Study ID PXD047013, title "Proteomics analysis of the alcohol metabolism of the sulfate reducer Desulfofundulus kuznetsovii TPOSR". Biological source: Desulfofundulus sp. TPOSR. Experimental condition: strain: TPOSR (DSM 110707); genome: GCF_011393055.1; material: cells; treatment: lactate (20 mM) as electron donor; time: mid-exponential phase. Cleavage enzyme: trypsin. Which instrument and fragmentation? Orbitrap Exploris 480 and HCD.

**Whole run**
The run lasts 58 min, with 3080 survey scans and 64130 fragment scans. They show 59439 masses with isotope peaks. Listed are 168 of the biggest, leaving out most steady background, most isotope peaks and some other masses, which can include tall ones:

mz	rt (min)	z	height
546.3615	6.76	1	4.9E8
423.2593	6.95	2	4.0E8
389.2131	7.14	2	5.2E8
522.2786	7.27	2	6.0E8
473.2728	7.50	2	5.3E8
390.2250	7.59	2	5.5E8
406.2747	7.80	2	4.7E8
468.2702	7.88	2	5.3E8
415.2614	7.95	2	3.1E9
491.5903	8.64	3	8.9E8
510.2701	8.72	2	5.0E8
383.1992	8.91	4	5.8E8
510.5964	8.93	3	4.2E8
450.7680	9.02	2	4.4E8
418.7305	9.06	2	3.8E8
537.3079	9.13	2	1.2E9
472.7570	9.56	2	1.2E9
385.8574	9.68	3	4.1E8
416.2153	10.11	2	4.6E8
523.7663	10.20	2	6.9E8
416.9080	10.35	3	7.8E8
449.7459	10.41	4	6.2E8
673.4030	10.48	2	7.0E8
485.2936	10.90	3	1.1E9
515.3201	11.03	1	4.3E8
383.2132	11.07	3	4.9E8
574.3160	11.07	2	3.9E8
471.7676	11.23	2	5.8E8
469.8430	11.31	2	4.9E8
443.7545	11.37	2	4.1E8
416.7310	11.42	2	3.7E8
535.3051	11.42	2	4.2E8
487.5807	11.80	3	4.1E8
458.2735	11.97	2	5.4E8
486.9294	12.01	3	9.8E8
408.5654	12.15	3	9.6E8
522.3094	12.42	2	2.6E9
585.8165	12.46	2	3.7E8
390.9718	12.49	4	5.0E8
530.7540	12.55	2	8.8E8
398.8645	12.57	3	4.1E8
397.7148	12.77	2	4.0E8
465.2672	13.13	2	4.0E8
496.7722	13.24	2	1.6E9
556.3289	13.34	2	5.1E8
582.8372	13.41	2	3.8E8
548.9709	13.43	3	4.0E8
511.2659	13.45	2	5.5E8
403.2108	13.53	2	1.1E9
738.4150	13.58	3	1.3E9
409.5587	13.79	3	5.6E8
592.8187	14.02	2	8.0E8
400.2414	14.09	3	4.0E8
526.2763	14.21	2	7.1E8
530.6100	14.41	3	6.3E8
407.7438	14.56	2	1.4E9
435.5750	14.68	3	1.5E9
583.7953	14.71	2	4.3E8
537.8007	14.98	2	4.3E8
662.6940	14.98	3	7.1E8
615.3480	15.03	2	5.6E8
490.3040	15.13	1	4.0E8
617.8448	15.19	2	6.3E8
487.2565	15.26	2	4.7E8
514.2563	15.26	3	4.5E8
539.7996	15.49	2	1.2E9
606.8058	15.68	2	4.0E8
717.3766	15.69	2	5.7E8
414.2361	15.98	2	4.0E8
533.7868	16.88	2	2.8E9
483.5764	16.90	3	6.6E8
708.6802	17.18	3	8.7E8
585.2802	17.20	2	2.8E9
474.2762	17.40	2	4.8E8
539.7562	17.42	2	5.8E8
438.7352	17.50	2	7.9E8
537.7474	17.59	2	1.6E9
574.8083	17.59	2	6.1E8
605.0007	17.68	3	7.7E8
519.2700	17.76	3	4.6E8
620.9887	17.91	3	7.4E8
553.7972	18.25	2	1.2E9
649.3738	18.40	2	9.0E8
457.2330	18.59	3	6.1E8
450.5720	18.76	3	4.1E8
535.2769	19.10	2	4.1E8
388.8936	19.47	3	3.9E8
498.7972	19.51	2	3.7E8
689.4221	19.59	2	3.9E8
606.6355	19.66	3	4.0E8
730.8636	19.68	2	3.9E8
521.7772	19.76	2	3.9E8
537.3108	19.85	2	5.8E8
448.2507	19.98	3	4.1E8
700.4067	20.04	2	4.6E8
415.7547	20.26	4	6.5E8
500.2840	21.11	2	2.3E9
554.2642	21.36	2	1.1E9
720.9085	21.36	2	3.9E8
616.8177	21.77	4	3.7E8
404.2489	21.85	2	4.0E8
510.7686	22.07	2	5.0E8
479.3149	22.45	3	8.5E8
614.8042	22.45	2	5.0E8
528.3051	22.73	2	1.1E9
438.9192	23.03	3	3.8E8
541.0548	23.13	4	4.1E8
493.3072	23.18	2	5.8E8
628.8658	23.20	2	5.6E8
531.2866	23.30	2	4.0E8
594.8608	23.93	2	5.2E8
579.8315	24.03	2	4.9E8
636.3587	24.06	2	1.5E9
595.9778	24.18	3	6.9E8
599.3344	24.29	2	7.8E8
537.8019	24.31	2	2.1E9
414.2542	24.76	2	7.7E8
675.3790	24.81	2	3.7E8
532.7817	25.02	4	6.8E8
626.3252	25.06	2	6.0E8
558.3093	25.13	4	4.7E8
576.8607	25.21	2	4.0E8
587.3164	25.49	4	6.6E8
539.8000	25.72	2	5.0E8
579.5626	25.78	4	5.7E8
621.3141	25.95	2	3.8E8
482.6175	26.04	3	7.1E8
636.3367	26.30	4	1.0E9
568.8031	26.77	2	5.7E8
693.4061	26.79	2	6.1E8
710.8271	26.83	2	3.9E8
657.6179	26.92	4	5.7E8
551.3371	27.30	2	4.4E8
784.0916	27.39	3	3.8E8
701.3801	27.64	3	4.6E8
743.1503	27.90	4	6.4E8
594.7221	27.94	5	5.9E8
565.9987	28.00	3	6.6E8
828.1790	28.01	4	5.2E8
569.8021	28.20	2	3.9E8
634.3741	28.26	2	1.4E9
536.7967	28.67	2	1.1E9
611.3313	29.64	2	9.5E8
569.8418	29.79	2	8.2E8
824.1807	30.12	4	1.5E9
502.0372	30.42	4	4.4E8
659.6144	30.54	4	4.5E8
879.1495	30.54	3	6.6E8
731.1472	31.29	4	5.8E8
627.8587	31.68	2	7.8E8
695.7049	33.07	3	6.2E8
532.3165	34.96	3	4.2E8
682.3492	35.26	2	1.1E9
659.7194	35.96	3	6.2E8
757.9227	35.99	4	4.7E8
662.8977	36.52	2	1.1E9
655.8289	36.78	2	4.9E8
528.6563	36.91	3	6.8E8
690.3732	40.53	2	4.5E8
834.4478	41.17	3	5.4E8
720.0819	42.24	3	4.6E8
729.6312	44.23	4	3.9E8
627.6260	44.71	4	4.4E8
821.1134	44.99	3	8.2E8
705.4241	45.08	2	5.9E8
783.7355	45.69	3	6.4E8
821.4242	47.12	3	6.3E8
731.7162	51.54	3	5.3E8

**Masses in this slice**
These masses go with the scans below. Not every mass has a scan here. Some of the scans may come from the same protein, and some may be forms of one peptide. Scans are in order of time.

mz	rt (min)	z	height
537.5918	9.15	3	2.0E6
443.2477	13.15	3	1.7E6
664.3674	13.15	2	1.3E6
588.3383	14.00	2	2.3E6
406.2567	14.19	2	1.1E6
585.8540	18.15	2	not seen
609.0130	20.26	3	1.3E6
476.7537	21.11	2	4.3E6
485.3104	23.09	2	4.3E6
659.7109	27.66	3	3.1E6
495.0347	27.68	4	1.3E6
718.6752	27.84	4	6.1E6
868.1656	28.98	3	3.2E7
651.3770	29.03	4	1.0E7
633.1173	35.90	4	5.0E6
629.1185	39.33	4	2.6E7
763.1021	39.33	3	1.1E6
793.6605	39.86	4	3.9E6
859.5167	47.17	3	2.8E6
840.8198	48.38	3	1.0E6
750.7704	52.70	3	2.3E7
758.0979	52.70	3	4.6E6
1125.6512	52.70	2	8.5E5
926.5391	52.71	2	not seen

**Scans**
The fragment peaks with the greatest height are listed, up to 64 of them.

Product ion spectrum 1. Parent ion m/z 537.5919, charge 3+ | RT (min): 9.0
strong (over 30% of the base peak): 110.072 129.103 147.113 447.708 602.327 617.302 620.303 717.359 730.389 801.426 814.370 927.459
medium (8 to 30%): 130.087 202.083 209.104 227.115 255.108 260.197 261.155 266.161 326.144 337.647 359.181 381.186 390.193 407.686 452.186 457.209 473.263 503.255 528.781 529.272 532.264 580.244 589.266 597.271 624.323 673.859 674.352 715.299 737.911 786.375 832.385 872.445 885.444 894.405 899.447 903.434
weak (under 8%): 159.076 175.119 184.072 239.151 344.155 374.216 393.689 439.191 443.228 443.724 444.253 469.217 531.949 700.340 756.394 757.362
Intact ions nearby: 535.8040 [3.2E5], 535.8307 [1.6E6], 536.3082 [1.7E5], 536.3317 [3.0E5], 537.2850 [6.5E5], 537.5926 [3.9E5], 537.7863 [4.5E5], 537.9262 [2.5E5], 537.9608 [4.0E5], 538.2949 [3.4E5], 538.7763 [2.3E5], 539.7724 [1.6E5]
Identified fragments: 147.113 (y1), 261.155 (y3), 620.303 (y6), 717.359 (y7), 359.181 (y7^2), 832.385 (y8), 903.434 (y9), 209.104 (b2), 452.186 (b4), 580.244 (b5), 390.193 (b7^2), 894.405 (b8), 447.708 (b8^2), 129.103 (y1-H2O), 130.087 (y1-NH3), 700.340 (y7-NH3), 814.370 (y8-H2O), 407.686 (y8-H2O^2), 381.186 (b7-H2O^2), 439.191 (b8-NH3^2), 457.209 (internal DPPF), 110.072 (Imm-H)
Peptide: HAENQKADPPFDGGK (0.99)
Looks chimeric with: GGSAALNEQAR (2+, m/z 537.27): 175.119 (y1), 202.083 (b3), 344.155 (b5), 374.216 (y3), 503.255 (y4), 617.302 (y5), 801.426 (y7)

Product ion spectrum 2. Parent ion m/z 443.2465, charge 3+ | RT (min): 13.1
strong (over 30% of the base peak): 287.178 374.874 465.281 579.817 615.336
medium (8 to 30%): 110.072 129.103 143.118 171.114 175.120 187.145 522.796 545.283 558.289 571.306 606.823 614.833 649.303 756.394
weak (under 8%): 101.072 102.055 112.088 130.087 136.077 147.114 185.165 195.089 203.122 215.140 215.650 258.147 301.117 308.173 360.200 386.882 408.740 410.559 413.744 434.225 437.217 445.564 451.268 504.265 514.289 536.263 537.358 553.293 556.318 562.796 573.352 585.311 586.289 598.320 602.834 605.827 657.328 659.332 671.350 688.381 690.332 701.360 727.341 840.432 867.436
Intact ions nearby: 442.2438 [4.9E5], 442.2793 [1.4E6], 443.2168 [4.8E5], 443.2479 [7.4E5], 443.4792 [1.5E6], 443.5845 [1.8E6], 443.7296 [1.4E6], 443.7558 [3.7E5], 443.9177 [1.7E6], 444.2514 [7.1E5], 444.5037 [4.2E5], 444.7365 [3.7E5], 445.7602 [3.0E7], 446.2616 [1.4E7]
Identified fragments: 147.114 (y1), 504.265 (y4), 690.332 (y6), 558.289 (y10^2), 614.833 (y11^2), 537.358 (b5), 129.103 (y1-H2O), 130.087 (y1-NH3), 258.147 (y2-H2O), 605.827 (y11-H2O^2), 185.165 (a2), 102.055 (Imm-E), 112.088 (Imm-R-NH3)
Peptide: VIRPATGEDLEK (0.90)

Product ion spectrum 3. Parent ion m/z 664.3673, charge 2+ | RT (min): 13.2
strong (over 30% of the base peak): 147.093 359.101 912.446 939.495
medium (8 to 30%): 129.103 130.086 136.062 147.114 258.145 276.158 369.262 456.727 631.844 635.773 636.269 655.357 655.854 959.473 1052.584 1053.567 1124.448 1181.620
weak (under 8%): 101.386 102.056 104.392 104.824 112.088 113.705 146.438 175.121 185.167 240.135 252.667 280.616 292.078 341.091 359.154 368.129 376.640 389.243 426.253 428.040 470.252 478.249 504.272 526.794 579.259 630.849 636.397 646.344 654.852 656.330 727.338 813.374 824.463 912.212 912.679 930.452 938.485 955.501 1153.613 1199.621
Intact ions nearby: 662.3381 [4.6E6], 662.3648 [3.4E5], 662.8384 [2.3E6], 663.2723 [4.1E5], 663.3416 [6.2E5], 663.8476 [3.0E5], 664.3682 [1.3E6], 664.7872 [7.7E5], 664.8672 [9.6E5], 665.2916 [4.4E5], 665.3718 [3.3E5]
Identified fragments: 147.114 (y1), 276.158 (y2), 389.243 (y3), 504.272 (y4), 959.473 (y9), 369.262 (b3), 824.463 (b8), 939.495 (b9), 470.252 (b9^2), 1052.584 (b10), 526.794 (b10^2), 1181.620 (b11), 129.103 (y1-H2O), 130.086 (y1-NH3), 258.145 (y2-H2O), 185.167 (a2), 655.357 (parent-H2O^2), 655.854 (parent-NH3^2), 102.056 (Imm-E), 112.088 (Imm-R-NH3)
Peptide: VIRPATGEDLEK (0.90)

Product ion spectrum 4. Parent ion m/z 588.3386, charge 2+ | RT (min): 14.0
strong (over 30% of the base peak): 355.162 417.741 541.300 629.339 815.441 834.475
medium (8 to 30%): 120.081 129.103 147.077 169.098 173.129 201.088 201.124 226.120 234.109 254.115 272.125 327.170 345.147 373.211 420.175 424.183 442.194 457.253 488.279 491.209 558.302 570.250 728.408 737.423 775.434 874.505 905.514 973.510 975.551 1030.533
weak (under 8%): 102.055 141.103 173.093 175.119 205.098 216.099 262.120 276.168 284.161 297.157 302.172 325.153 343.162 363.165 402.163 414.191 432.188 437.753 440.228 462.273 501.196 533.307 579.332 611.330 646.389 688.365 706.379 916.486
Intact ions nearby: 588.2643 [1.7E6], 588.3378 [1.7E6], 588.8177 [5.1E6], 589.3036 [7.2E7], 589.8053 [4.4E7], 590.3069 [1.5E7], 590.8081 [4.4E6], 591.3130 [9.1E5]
Identified fragments: 175.119 (y1), 276.168 (y2), 533.307 (y4), 646.389 (y5), 775.434 (y6), 874.505 (y7), 437.753 (y7^2), 975.551 (y8), 488.279 (y8^2), 201.124 (b2), 302.172 (b3), 284.161 (b3-H2O), 173.129 (a2), 579.332 (parent-H2O^2), 102.055 (Imm-E)
Peptide: TVTVELKETR (0.99)
Looks chimeric with: FGGTSVATPQGR (2+, m/z 589.30): 205.098 (b2), 262.120 (b3), 363.165 (b4), 457.253 (y4), 558.302 (y5), 629.339 (y6), 728.408 (y7), 815.441 (y8), 916.486 (y9), 973.510 (y10), 1030.533 (y11)

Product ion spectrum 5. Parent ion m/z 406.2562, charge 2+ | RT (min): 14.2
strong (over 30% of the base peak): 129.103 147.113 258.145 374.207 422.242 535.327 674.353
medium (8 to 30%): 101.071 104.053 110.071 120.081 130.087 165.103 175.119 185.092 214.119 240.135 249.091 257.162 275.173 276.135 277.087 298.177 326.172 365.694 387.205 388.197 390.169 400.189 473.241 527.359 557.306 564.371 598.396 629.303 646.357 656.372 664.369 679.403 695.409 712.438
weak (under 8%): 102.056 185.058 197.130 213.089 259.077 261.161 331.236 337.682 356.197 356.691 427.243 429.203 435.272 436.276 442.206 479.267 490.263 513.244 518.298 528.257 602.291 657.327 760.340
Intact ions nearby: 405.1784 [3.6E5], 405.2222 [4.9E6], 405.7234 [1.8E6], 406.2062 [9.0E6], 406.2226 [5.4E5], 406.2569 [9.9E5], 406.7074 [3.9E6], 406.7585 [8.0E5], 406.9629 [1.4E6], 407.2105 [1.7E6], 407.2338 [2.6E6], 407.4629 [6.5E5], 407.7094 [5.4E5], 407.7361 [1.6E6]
Identified fragments: 147.113 (y1), 331.236 (y3), 527.359 (y5), 598.396 (y6), 712.438 (y7), 214.119 (b2), 129.103 (y1-H2O), 130.087 (y1-NH3), 695.409 (y7-NH3), 257.162 (a3)
Peptide: VNAPVLAK (0.85)

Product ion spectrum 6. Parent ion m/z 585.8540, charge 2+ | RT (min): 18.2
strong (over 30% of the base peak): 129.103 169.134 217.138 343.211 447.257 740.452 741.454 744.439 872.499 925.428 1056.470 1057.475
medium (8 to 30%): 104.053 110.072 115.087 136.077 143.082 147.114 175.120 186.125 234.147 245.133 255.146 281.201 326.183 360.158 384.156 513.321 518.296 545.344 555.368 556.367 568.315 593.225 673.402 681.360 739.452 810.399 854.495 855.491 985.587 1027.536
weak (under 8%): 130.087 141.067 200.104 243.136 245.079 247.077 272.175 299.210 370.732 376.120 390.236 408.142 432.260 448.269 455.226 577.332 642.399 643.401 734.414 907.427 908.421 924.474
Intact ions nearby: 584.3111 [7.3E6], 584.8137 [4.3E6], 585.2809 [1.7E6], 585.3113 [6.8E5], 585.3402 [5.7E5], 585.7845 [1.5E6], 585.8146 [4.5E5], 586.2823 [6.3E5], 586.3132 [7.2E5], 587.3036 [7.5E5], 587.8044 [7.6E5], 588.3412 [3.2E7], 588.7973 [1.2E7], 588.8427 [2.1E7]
Identified fragments: 175.120 (y1), 432.260 (y4), 545.344 (y5), 673.402 (y6), 744.439 (y7), 872.499 (y8), 985.587 (y9), 186.125 (b2), 299.210 (b3), 739.452 (b7), 854.495 (y8-H2O), 281.201 (b3-H2O)
Peptide: GKLQAQLVTGR (0.99)

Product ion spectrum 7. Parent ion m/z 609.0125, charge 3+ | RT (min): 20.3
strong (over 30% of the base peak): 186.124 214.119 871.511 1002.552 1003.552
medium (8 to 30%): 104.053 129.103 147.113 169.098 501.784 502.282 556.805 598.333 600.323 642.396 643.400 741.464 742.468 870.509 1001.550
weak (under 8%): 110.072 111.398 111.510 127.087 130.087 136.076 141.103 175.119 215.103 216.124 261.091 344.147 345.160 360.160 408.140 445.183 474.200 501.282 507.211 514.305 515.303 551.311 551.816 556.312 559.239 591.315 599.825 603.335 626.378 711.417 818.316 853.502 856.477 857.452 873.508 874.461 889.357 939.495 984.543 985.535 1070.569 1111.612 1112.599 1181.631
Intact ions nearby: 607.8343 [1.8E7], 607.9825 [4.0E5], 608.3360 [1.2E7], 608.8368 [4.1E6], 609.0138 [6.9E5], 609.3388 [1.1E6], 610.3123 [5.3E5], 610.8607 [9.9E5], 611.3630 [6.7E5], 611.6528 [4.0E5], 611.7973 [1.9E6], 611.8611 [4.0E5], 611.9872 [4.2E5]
Relative to scan 3, this peptide measures about 497.30 Da heavier. Shared peaks include that scan's b9, b11 and y1. Shifted by that mass: that scan's y4 to 1001.550 (y9 here).
Identified fragments: 147.113 (y1), 1001.550 (y9), 501.282 (y9^2), 939.495 (b9), 1181.631 (b11), 591.315 (b11^2), 129.103 (y1-H2O), 130.087 (y1-NH3), 984.543 (y9-NH3), 1112.599 (y10-H2O), 556.805 (y10-H2O^2), 603.335 (parent-NH3^3)
Peptide: VIRPATGEDLEKIAANK (0.90)
Looks chimeric with: NVMEVPRLEK (2+, m/z 607.83): 214.119 (b2), 345.160 (b3), 474.200 (b4), 642.396 (y5), 741.464 (y6), 870.509 (y7)

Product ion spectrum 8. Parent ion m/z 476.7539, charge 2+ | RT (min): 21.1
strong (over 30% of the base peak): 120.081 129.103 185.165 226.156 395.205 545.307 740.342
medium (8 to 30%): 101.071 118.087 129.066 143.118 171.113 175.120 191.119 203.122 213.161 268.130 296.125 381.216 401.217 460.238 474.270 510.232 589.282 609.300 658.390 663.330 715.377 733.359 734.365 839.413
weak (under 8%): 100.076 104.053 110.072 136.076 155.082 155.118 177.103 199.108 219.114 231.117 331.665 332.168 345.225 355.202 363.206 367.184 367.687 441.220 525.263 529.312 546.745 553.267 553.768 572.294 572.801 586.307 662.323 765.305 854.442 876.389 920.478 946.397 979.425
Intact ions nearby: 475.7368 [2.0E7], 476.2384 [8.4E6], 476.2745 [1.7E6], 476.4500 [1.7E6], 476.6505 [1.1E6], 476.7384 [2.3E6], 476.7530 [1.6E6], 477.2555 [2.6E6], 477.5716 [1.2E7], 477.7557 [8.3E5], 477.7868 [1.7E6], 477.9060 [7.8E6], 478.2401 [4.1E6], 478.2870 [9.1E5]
Identified fragments: 175.120 (y1), 395.205 (y3), 510.232 (y4), 609.300 (y5), 740.342 (y6), 839.413 (y7), 213.161 (b2), 185.165 (a2), 104.053 (Imm-M), 136.076 (Imm-Y)
Peptide: IVMVDGYR (0.99)

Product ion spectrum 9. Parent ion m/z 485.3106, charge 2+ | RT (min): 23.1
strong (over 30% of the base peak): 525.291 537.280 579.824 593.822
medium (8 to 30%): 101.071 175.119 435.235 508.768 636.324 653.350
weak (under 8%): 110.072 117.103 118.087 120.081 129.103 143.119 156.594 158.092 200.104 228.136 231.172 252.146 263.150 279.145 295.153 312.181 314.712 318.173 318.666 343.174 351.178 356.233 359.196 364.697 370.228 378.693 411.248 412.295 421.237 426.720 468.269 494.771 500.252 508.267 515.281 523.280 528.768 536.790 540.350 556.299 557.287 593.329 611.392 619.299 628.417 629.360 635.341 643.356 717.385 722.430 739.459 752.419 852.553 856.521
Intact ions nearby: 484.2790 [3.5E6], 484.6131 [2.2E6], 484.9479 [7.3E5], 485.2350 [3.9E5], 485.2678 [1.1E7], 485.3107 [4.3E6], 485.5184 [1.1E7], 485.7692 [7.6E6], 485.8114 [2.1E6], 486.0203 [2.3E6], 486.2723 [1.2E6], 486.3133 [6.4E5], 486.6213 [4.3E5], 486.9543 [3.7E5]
Identified fragments: 118.087 (y1), 231.172 (y2), 856.521 (y8), 412.295 (b4), 540.350 (b5), 611.392 (b6), 739.459 (b7), 370.228 (b7^2), 722.430 (b7-NH3), 143.119 (a2), 101.071 (Imm-Q)
Peptide: LGKLQAQLV (0.80)

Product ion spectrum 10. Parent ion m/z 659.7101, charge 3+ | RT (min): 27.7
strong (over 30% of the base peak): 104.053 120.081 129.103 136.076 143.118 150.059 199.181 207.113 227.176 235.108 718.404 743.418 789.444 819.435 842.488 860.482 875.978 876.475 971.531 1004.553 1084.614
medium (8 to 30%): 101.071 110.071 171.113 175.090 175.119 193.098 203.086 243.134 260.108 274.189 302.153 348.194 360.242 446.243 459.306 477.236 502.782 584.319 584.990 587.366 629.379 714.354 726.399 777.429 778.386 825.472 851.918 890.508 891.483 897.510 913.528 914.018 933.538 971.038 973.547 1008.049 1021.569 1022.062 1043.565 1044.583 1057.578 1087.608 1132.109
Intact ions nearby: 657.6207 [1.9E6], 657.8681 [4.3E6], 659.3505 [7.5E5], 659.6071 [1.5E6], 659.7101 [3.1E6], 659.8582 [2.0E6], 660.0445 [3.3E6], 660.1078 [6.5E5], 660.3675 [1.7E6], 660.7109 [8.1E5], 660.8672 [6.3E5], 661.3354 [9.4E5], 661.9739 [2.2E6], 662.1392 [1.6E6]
Identified fragments: 360.242 (y3), 459.306 (y4), 587.366 (y5), 718.404 (y6), 789.444 (y7), 860.482 (y8), 1087.608 (y10), 726.399 (y13^2), 819.435 (y15^2), 875.978 (y16^2), 584.319 (y16^3), 227.176 (b2), 777.429 (b7), 890.508 (b8), 1004.553 (b9), 502.782 (b9^2), 129.103 (y1-H2O), 199.181 (a2), 101.071 (Imm-Q), 104.053 (Imm-M), 110.071 (Imm-H), 876.475 (y16^2 iso1)
Peptide: LLIGEHNINIAAMQVGRK (0.99)

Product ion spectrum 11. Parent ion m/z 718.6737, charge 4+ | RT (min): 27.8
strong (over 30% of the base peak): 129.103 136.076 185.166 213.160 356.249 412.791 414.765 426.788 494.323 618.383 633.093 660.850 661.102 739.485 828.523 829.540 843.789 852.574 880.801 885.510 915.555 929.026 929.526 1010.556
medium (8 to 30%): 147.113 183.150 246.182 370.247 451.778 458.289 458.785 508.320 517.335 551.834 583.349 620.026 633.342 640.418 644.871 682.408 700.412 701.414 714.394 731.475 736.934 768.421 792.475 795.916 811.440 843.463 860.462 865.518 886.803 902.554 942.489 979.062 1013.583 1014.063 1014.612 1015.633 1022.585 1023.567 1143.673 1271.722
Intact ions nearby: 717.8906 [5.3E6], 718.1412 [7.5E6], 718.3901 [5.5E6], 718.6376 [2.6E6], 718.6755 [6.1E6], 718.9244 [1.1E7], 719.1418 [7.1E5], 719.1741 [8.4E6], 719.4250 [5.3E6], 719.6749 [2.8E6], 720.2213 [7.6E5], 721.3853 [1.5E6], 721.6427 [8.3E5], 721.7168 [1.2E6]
Identified fragments: 147.113 (y1), 246.182 (y2), 517.335 (y5), 618.383 (y6), 731.475 (y7), 828.523 (y8), 414.765 (y8^2), 915.555 (y9), 1014.612 (y10), 1143.673 (y11), 1271.722 (y12), 700.412 (y13^2), 792.475 (y15^2), 885.510 (y17^2), 929.026 (y18^2), 1010.556 (y19^2), 640.418 (b5), 739.485 (b6), 370.247 (b6^2), 852.574 (b7), 426.788 (b7^2), 1015.633 (b8), 508.320 (b8^2), 551.834 (b9^2), 644.871 (b11^2), 701.414 (b12^2), 736.934 (b13^2), 929.526 (b16^2), 620.026 (b16^3), 979.062 (b17^2), 1022.585 (b18^2), 714.394 (b19^3), 129.103 (y1-H2O), 1013.583 (b18-H2O^2), 1014.063 (b18-NH3^2), 185.166 (internal VI-CO), 213.160 (internal VI), 583.349 (internal PITTAV), 136.076 (Imm-Y)
Peptide: IRKIEVIYSGELAKQEVSPITTAVVK (0.99)

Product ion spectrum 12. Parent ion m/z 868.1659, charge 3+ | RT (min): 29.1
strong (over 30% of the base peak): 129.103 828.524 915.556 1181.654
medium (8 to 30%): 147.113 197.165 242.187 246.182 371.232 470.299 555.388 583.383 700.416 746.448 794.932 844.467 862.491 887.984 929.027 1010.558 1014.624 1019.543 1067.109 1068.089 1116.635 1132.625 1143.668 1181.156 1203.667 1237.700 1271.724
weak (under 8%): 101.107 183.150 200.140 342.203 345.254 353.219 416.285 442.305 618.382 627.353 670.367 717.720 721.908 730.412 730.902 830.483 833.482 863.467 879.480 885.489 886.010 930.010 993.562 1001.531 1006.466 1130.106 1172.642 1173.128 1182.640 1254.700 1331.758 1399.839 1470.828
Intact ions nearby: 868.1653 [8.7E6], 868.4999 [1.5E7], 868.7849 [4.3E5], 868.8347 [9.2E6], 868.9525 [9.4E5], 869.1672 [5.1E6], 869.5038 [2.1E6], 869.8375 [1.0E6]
Relative to scan 11, the neutral mass is about 269.19 Da lighter. The peaks in common include scan 11's y8, y9, y10, y11, y12, y13^2, y18^2 and y19^2. Moved by the same mass, divided by the ion's charge: that scan's b5 to 371.232 (b3 here), b6 to 470.299 (b4 here), b7 to 583.383 (b5 here), b8 to 746.448 (b6 here), b16^2 to 794.932 (b14^2 here).
Identified fragments: 147.113 (y1), 246.182 (y2), 345.254 (y3), 416.285 (y4), 618.382 (y6), 828.524 (y8), 915.556 (y9), 1014.624 (y10), 1143.668 (y11), 1271.724 (y12), 1399.839 (y13), 700.416 (y13^2), 929.027 (y18^2), 1010.558 (y19^2), 1067.109 (y20^2), 1116.635 (y21^2), 1181.156 (y22^2), 1237.700 (y23^2), 242.187 (b2), 371.232 (b3), 470.299 (b4), 583.383 (b5), 746.448 (b6), 833.482 (b7), 1019.543 (b9), 1132.625 (b10), 1203.667 (b11), 1331.758 (b12), 730.412 (b13^2), 794.932 (b14^2), 844.467 (b15^2), 887.984 (b16^2), 129.103 (y1-H2O), 1254.700 (y12-NH3), 627.353 (y12-H2O^2), 1172.642 (y22-NH3^2), 353.219 (b3-H2O), 1001.531 (b9-H2O), 721.908 (b13-NH3^2), 879.480 (b16-NH3^2), 101.107 (a1), 442.305 (a4), 555.388 (a5), 862.491 (parent-NH3^3), 200.140 (internal AK), 342.203 (internal IEV), 1181.654 (y22^2 iso1)
Peptide: KIEVIYSGELAKQEVSPITTAVVK (0.99)

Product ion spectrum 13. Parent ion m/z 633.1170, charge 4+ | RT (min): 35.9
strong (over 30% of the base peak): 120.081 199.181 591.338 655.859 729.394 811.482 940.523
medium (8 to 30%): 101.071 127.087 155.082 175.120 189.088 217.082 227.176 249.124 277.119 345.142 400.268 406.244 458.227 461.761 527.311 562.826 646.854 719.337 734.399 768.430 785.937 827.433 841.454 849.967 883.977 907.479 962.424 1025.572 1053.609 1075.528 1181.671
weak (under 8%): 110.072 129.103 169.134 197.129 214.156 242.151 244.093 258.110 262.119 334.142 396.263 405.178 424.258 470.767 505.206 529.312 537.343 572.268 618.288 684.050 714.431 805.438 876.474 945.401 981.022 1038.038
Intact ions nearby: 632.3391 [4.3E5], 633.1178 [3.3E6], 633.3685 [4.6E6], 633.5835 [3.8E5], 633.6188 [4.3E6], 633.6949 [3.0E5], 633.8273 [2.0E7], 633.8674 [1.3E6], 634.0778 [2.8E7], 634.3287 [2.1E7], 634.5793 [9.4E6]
Identified fragments: 734.399 (y6), 805.438 (y7), 876.474 (y8), 827.433 (y15^2), 883.977 (y16^2), 940.523 (y17^2), 1025.572 (y19^2), 684.050 (y19^3), 768.430 (y22^3), 227.176 (b2), 537.343 (b6), 129.103 (y1-H2O), 199.181 (a2), 101.071 (Imm-Q), 110.072 (Imm-H)
Peptide: IIGPVGLLIGEHNINIAAM(ox)QVGRK (0.90)
Looks chimeric with: SEQINFDQIFEGAIEPGKEPKR (4+, m/z 633.83): 175.120 (y1), 217.082 (b2), 345.142 (b3), 400.268 (y3), 458.227 (b4), 529.312 (y4), 572.268 (b5), 714.431 (y6), 719.337 (b6), 811.482 (y7), 962.424 (b8), 1053.609 (y9), 1181.671 (y11)

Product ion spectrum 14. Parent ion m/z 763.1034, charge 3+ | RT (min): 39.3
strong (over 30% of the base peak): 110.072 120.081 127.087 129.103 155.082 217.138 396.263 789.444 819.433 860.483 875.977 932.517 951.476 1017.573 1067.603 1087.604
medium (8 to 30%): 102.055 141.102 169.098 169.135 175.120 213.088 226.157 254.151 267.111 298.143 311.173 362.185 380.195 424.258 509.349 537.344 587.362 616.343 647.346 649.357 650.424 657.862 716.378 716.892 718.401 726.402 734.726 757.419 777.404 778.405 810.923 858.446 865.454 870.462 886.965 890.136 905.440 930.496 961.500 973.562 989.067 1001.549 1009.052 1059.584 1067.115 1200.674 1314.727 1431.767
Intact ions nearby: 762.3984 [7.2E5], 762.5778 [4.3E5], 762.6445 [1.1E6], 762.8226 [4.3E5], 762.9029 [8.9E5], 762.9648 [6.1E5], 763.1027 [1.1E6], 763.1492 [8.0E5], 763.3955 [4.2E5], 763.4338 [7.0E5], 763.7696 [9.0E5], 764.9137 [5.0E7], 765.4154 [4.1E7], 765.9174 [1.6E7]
Compared with scan 10, this peptide measures about 310.18 Da heavier. The peaks in common include scan 10's y5, y6, y7, y8, y13^2, y15^2 and y16^2. Shifted by that mass, divided by the ion's charge: scan 10's b2 to 537.344 (b6 here), b7 to 1087.604 (b11 here), b8 to 1200.674 (b12 here), b9 to 1314.727 (b13 here), b9^2 to 657.862 (b13^2 here).
Identified fragments: 587.362 (y5), 718.401 (y6), 789.444 (y7), 860.483 (y8), 726.402 (y13^2), 819.433 (y15^2), 875.977 (y16^2), 932.517 (y17^2), 989.067 (y18^2), 1017.573 (y19^2), 1067.115 (y20^2), 155.082 (b2), 254.151 (b3), 311.173 (b4), 424.258 (b5), 537.344 (b6), 650.424 (b7), 973.562 (b10), 1087.604 (b11), 1200.674 (b12), 1314.727 (b13), 657.862 (b13^2), 129.103 (y1-H2O), 810.923 (y15-NH3^2), 1009.052 (y19-NH3^2), 649.357 (b13-NH3^2), 127.087 (a2), 226.157 (a3), 396.263 (a5), 509.349 (a6), 757.419 (parent-NH3^3), 267.111 (internal EH), 102.055 (Imm-E), 110.072 (Imm-H)
Peptide: GPVGLLIGEHNINIAAMQVGRK (0.90)

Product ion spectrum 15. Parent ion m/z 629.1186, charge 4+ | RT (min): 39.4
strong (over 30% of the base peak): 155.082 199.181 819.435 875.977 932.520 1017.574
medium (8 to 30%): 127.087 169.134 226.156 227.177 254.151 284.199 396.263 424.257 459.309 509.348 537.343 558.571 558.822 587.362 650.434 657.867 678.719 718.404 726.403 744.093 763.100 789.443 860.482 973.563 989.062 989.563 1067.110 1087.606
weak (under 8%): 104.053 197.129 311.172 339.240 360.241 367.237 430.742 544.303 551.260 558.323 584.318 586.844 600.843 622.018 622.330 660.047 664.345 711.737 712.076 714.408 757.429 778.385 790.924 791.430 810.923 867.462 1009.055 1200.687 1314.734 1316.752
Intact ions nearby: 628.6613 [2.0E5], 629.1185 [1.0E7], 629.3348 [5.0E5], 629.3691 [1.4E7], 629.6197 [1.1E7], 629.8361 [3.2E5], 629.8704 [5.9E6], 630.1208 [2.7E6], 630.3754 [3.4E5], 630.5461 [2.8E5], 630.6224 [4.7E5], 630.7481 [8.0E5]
Compared with scan 13, the neutral mass is about 15.99 Da lighter. Shared peaks include that scan's b2 and b6. Shifted by that mass, divided by the ion's charge: scan 13's y6 to 718.404, y7 to 789.443, y8 to 860.482, y15^2 to 819.435, y16^2 to 875.977.
Identified fragments: 360.241 (y3), 459.309 (y4), 587.362 (y5), 718.404 (y6), 789.443 (y7), 860.482 (y8), 430.742 (y8^2), 973.563 (y9), 1087.606 (y10), 544.303 (y10^2), 1200.687 (y11), 600.843 (y11^2), 1314.734 (y12), 657.867 (y12^2), 726.403 (y13^2), 790.924 (y14^2), 819.435 (y15^2), 875.977 (y16^2), 584.318 (y16^3), 932.520 (y17^2), 622.018 (y17^3), 989.062 (y18^2), 1017.574 (y19^2), 678.719 (y19^3), 1067.110 (y20^2), 711.737 (y20^3), 744.093 (y21^3), 558.323 (y21^4), 763.100 (y22^3), 227.177 (b2), 284.199 (b3), 537.343 (b6), 650.434 (b7), 810.923 (y15-NH3^2), 867.462 (y16-NH3^2), 1009.055 (y19-NH3^2), 199.181 (a2), 509.348 (a6), 127.087 (internal GP-CO), 155.082 (internal GP), 169.134 (internal PV-CO), 197.129 (internal PV), 254.151 (internal GPV), 311.172 (internal GPVG), 367.237 (internal IGPV), 104.053 (Imm-M), 558.571 (y21^4 iso1), 558.822 (y21^4 iso2), 712.076 (y20^3 iso1), 791.430 (y14^2 iso1), 989.563 (y18^2 iso1)
Peptide: IIGPVGLLIGEHNINIAAMQVGRK (0.99)

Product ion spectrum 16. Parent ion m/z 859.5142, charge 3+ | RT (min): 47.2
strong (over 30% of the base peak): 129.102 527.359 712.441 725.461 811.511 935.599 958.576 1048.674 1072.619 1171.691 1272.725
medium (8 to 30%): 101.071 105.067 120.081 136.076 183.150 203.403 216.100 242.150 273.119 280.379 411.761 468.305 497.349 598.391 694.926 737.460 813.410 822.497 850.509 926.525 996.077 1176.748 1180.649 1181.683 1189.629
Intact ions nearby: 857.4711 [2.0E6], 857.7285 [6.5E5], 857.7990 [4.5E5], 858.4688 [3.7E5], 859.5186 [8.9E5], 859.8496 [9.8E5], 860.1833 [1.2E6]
Relative to scan 5, the neutral mass is about 1765.02 Da heavier. Recurring here: that scan's y5, y6 and y7.
Identified fragments: 527.359 (y5), 598.391 (y6), 712.441 (y7), 811.511 (y8), 958.576 (y9), 1072.619 (y10), 1171.691 (y11), 1272.725 (y12), 926.525 (y17^2), 497.349 (b5), 725.461 (b7), 411.761 (b8^2), 935.599 (b9), 468.305 (b9^2), 1048.674 (b10), 1176.748 (b11), 129.102 (y1-H2O), 694.926 (b13-NH3^2), 242.150 (internal LQ), 101.071 (Imm-Q), 120.081 (Imm-F)
Peptide: VVKGLLDPILQQTVNFVNAPVLAK (0.99)

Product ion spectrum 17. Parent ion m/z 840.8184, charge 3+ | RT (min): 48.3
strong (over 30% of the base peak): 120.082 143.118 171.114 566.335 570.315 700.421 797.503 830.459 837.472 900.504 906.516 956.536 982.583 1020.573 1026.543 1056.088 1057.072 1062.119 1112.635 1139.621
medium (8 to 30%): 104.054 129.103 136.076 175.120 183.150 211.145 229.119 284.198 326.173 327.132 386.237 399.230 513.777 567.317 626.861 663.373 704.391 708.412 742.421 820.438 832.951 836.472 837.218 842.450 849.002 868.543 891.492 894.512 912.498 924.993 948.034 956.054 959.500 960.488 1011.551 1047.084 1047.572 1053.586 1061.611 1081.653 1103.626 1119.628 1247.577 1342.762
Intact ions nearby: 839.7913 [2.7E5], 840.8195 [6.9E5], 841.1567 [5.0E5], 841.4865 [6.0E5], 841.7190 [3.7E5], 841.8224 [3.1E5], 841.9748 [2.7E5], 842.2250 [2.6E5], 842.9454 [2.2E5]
Identified fragments: 175.120 (y1), 797.503 (y7), 868.543 (y8), 982.583 (y9), 1081.653 (y10), 1342.762 (y12), 956.536 (y17^2), 1061.611 (y19^2), 171.114 (b2), 284.198 (b3), 399.230 (b4), 663.373 (y12-NH3^2), 891.492 (y16-NH3^2), 948.034 (y17-NH3^2), 143.118 (a2), 326.173 (internal LDP), 120.082 (Imm-F)
Peptide: GLLDPILQQTVNFVNAPVLAKNR (0.90)

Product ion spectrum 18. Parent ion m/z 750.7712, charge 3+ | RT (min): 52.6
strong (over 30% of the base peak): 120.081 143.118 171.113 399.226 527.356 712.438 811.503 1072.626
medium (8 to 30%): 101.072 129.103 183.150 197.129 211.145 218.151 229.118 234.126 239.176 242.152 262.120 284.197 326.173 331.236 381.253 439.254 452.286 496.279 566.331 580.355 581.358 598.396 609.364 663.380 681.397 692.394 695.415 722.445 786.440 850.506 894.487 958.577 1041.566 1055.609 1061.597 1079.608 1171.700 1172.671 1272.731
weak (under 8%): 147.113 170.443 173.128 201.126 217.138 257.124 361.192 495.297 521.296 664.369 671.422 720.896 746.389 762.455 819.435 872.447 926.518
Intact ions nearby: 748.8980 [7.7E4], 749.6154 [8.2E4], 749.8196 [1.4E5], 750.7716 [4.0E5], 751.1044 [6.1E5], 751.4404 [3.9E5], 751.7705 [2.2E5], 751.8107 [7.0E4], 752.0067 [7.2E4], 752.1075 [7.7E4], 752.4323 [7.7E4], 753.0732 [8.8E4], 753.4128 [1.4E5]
Compared with scan 17, this peptide measures about 270.14 Da lighter. Recurring here: that scan's b2, b3 and b4. Shifted by that mass: scan 17's y7 to 527.356 (y5 here), y8 to 598.396 (y6 here), y9 to 712.438 (y7 here), y10 to 811.503 (y8 here), y12 to 1072.626 (y10 here).
Identified fragments: 147.113 (y1), 218.151 (y2), 331.236 (y3), 527.356 (y5), 598.396 (y6), 712.438 (y7), 811.503 (y8), 958.577 (y9), 1072.626 (y10), 1171.700 (y11), 1272.731 (y12), 171.113 (b2), 284.197 (b3), 399.226 (b4), 496.279 (b5), 609.364 (b6), 722.445 (b7), 850.506 (b8), 1079.608 (b10), 129.103 (y1-H2O), 201.126 (y2-NH3), 581.358 (y6-NH3), 695.415 (y7-NH3), 1055.609 (y10-NH3), 692.394 (y13-NH3^2), 1061.597 (b10-H2O), 143.118 (a2), 183.150 (internal PI-CO), 197.129 (internal PV), 211.145 (internal PI), 229.118 (internal LD), 234.126 (internal NF-CO), 242.152 (internal LQ), 257.124 (internal QQ), 262.120 (internal NF), 326.173 (internal LDP), 361.192 (internal VNF), 381.253 (internal APVL), 439.254 (internal LLDP), 452.286 (internal PILQ), 681.397 (internal PILQQT), 101.072 (Imm-Q), 120.081 (Imm-F)
Peptide: GLLDPILQQTVNFVNAPVLAK (0.99)

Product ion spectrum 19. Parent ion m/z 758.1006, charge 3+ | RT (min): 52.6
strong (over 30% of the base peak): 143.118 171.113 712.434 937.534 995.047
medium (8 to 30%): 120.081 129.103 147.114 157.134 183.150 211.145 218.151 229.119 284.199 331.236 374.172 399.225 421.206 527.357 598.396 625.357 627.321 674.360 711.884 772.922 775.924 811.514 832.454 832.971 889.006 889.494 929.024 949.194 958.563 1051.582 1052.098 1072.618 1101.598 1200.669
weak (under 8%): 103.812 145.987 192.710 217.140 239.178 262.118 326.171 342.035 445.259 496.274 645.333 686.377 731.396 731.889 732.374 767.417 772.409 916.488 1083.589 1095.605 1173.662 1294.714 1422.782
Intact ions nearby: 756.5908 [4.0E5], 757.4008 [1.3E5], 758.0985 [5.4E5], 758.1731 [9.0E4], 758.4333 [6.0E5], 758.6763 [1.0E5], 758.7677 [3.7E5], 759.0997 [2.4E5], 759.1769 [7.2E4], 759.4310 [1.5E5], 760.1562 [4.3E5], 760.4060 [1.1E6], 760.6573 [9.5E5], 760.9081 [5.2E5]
Identified fragments: no assignments
Peptide: no peptide assigned

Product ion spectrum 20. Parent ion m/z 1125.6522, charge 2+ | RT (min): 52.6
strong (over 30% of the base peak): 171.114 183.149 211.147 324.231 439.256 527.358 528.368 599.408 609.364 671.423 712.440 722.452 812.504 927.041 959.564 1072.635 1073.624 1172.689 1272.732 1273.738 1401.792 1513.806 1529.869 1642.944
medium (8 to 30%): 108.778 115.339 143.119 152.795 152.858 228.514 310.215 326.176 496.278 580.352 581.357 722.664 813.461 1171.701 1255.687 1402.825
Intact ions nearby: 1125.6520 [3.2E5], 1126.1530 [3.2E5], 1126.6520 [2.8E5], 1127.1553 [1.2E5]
Same neutral mass as scan 18, at another charge and at about the same time. The peaks in common include scan 18's b5, b6, b7, y5, y7, y10, y11 and y12.
Identified fragments: 527.358 (y5), 712.440 (y7), 1072.635 (y10), 1171.701 (y11), 1272.732 (y12), 171.114 (b2), 496.278 (b5), 609.364 (b6), 722.452 (b7), 143.119 (a2), 310.215 (internal PVL), 324.231 (internal PIL), 326.176 (internal LDP), 439.256 (internal LLDP), 580.352 (internal PILQQ)
Peptide: GLLDPILQQTVNFVNAPVLAK (0.90)

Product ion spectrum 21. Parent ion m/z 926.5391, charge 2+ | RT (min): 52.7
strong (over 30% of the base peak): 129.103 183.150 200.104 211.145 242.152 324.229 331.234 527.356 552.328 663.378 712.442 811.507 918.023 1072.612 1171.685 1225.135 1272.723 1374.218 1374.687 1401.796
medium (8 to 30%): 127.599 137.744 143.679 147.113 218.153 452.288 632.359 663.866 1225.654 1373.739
Compared with scan 20, the neutral mass is about 398.23 Da lighter. The peaks in common include that scan's y5, y7, y10, y11 and y12. Shifted by that mass: that scan's b7 to 324.229 (b3 here).
Identified fragments: 147.113 (y1), 218.153 (y2), 331.234 (y3), 527.356 (y5), 712.442 (y7), 811.507 (y8), 1072.612 (y10), 1171.685 (y11), 1272.723 (y12), 211.145 (b2), 324.229 (b3), 452.288 (b4), 129.103 (y1-H2O), 663.378 (b6-H2O), 183.150 (a2), 918.023 (parent-NH3^2), 242.152 (internal LQ)
Peptide: PILQQTVNFVNAPVLAK (0.99)

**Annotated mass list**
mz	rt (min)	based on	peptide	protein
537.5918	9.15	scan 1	HAENQKADPPFDGGK	Cell fate regulator YaaT, PSP1 superfamily (Controls sporulation, competence, biofilm development) (A0A1M6HUS9)
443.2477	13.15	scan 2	VIRPATGEDLEK	Cell fate regulator YaaT, PSP1 superfamily (Controls sporulation, competence, biofilm development) (A0A1M6HUS9)
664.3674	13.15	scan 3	VIRPATGEDLEK	Cell fate regulator YaaT, PSP1 superfamily (Controls sporulation, competence, biofilm development) (A0A1M6HUS9)
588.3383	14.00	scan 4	TVTVELKETR	Cell fate regulator YaaT, PSP1 superfamily (Controls sporulation, competence, biofilm development) (A0A1M6HUS9)
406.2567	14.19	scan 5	VNAPVLAK	D-3-phosphoglycerate dehydrogenase (A0A1M6LFM6)
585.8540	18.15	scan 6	GKLQAQLVTGR	D-3-phosphoglycerate dehydrogenase (A0A1M6LFM6)
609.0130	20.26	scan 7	VIRPATGEDLEKIAANK	Cell fate regulator YaaT, PSP1 superfamily (Controls sporulation, competence, biofilm development) (A0A1M6HUS9)
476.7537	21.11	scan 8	IVMVDGYR	D-3-phosphoglycerate dehydrogenase (A0A1M6LFM6)
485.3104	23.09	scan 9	LGKLQAQLV (uncertain)	D-3-phosphoglycerate dehydrogenase (A0A1M6LFM6), if the peptide is right
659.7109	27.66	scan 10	LLIGEHNINIAAMQVGRK	D-3-phosphoglycerate dehydrogenase (A0A1M6LFM6)
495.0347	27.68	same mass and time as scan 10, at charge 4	LLIGEHNINIAAMQVGRK	D-3-phosphoglycerate dehydrogenase (A0A1M6LFM6)
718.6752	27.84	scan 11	IRKIEVIYSGELAKQEVSPITTAVVK	D-3-phosphoglycerate dehydrogenase (A0A1M6LFM6)
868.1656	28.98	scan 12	KIEVIYSGELAKQEVSPITTAVVK	D-3-phosphoglycerate dehydrogenase (A0A1M6LFM6)
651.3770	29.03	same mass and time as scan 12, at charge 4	KIEVIYSGELAKQEVSPITTAVVK	D-3-phosphoglycerate dehydrogenase (A0A1M6LFM6)
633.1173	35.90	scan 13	IIGPVGLLIGEHNINIAAM(ox)QVGRK	D-3-phosphoglycerate dehydrogenase (A0A1M6LFM6)
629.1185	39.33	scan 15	IIGPVGLLIGEHNINIAAMQVGRK	D-3-phosphoglycerate dehydrogenase (A0A1M6LFM6)
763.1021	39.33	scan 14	GPVGLLIGEHNINIAAMQVGRK	D-3-phosphoglycerate dehydrogenase (A0A1M6LFM6)
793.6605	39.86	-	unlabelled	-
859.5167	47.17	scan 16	VVKGLLDPILQQTVNFVNAPVLAK	D-3-phosphoglycerate dehydrogenase (A0A1M6LFM6)
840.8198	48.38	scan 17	GLLDPILQQTVNFVNAPVLAKNR	D-3-phosphoglycerate dehydrogenase (A0A1M6LFM6)
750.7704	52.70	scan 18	GLLDPILQQTVNFVNAPVLAK	D-3-phosphoglycerate dehydrogenase (A0A1M6LFM6)
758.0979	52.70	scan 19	unlabelled	-
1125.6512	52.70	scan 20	GLLDPILQQTVNFVNAPVLAK	D-3-phosphoglycerate dehydrogenase (A0A1M6LFM6)
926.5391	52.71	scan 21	PILQQTVNFVNAPVLAK	D-3-phosphoglycerate dehydrogenase (A0A1M6LFM6)

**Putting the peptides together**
- Scans 1, 2, 3, 4 and 7: 4 peptides of Cell fate regulator YaaT, PSP1 superfamily (Controls sporulation, competence, biofilm development) (SAMN02745219_02108, A0A1M6HUS9, Desulfofundulus thermosubterraneus). These scans cover residues 64-80, 245-254 and 294-308 of its 308 residues.
- Scans 5, 6, 8, 10, 11, 12, 13, 14, 15, 16, 17, 18, 20 and 21: 12 peptides of D-3-phosphoglycerate dehydrogenase (SAMN02745219_03140, A0A1M6LFM6, Desulfofundulus thermosubterraneus). These scans cover residues 336-395, 439-446 and 466-489 of its 527 residues. Scan 9 may belong here too.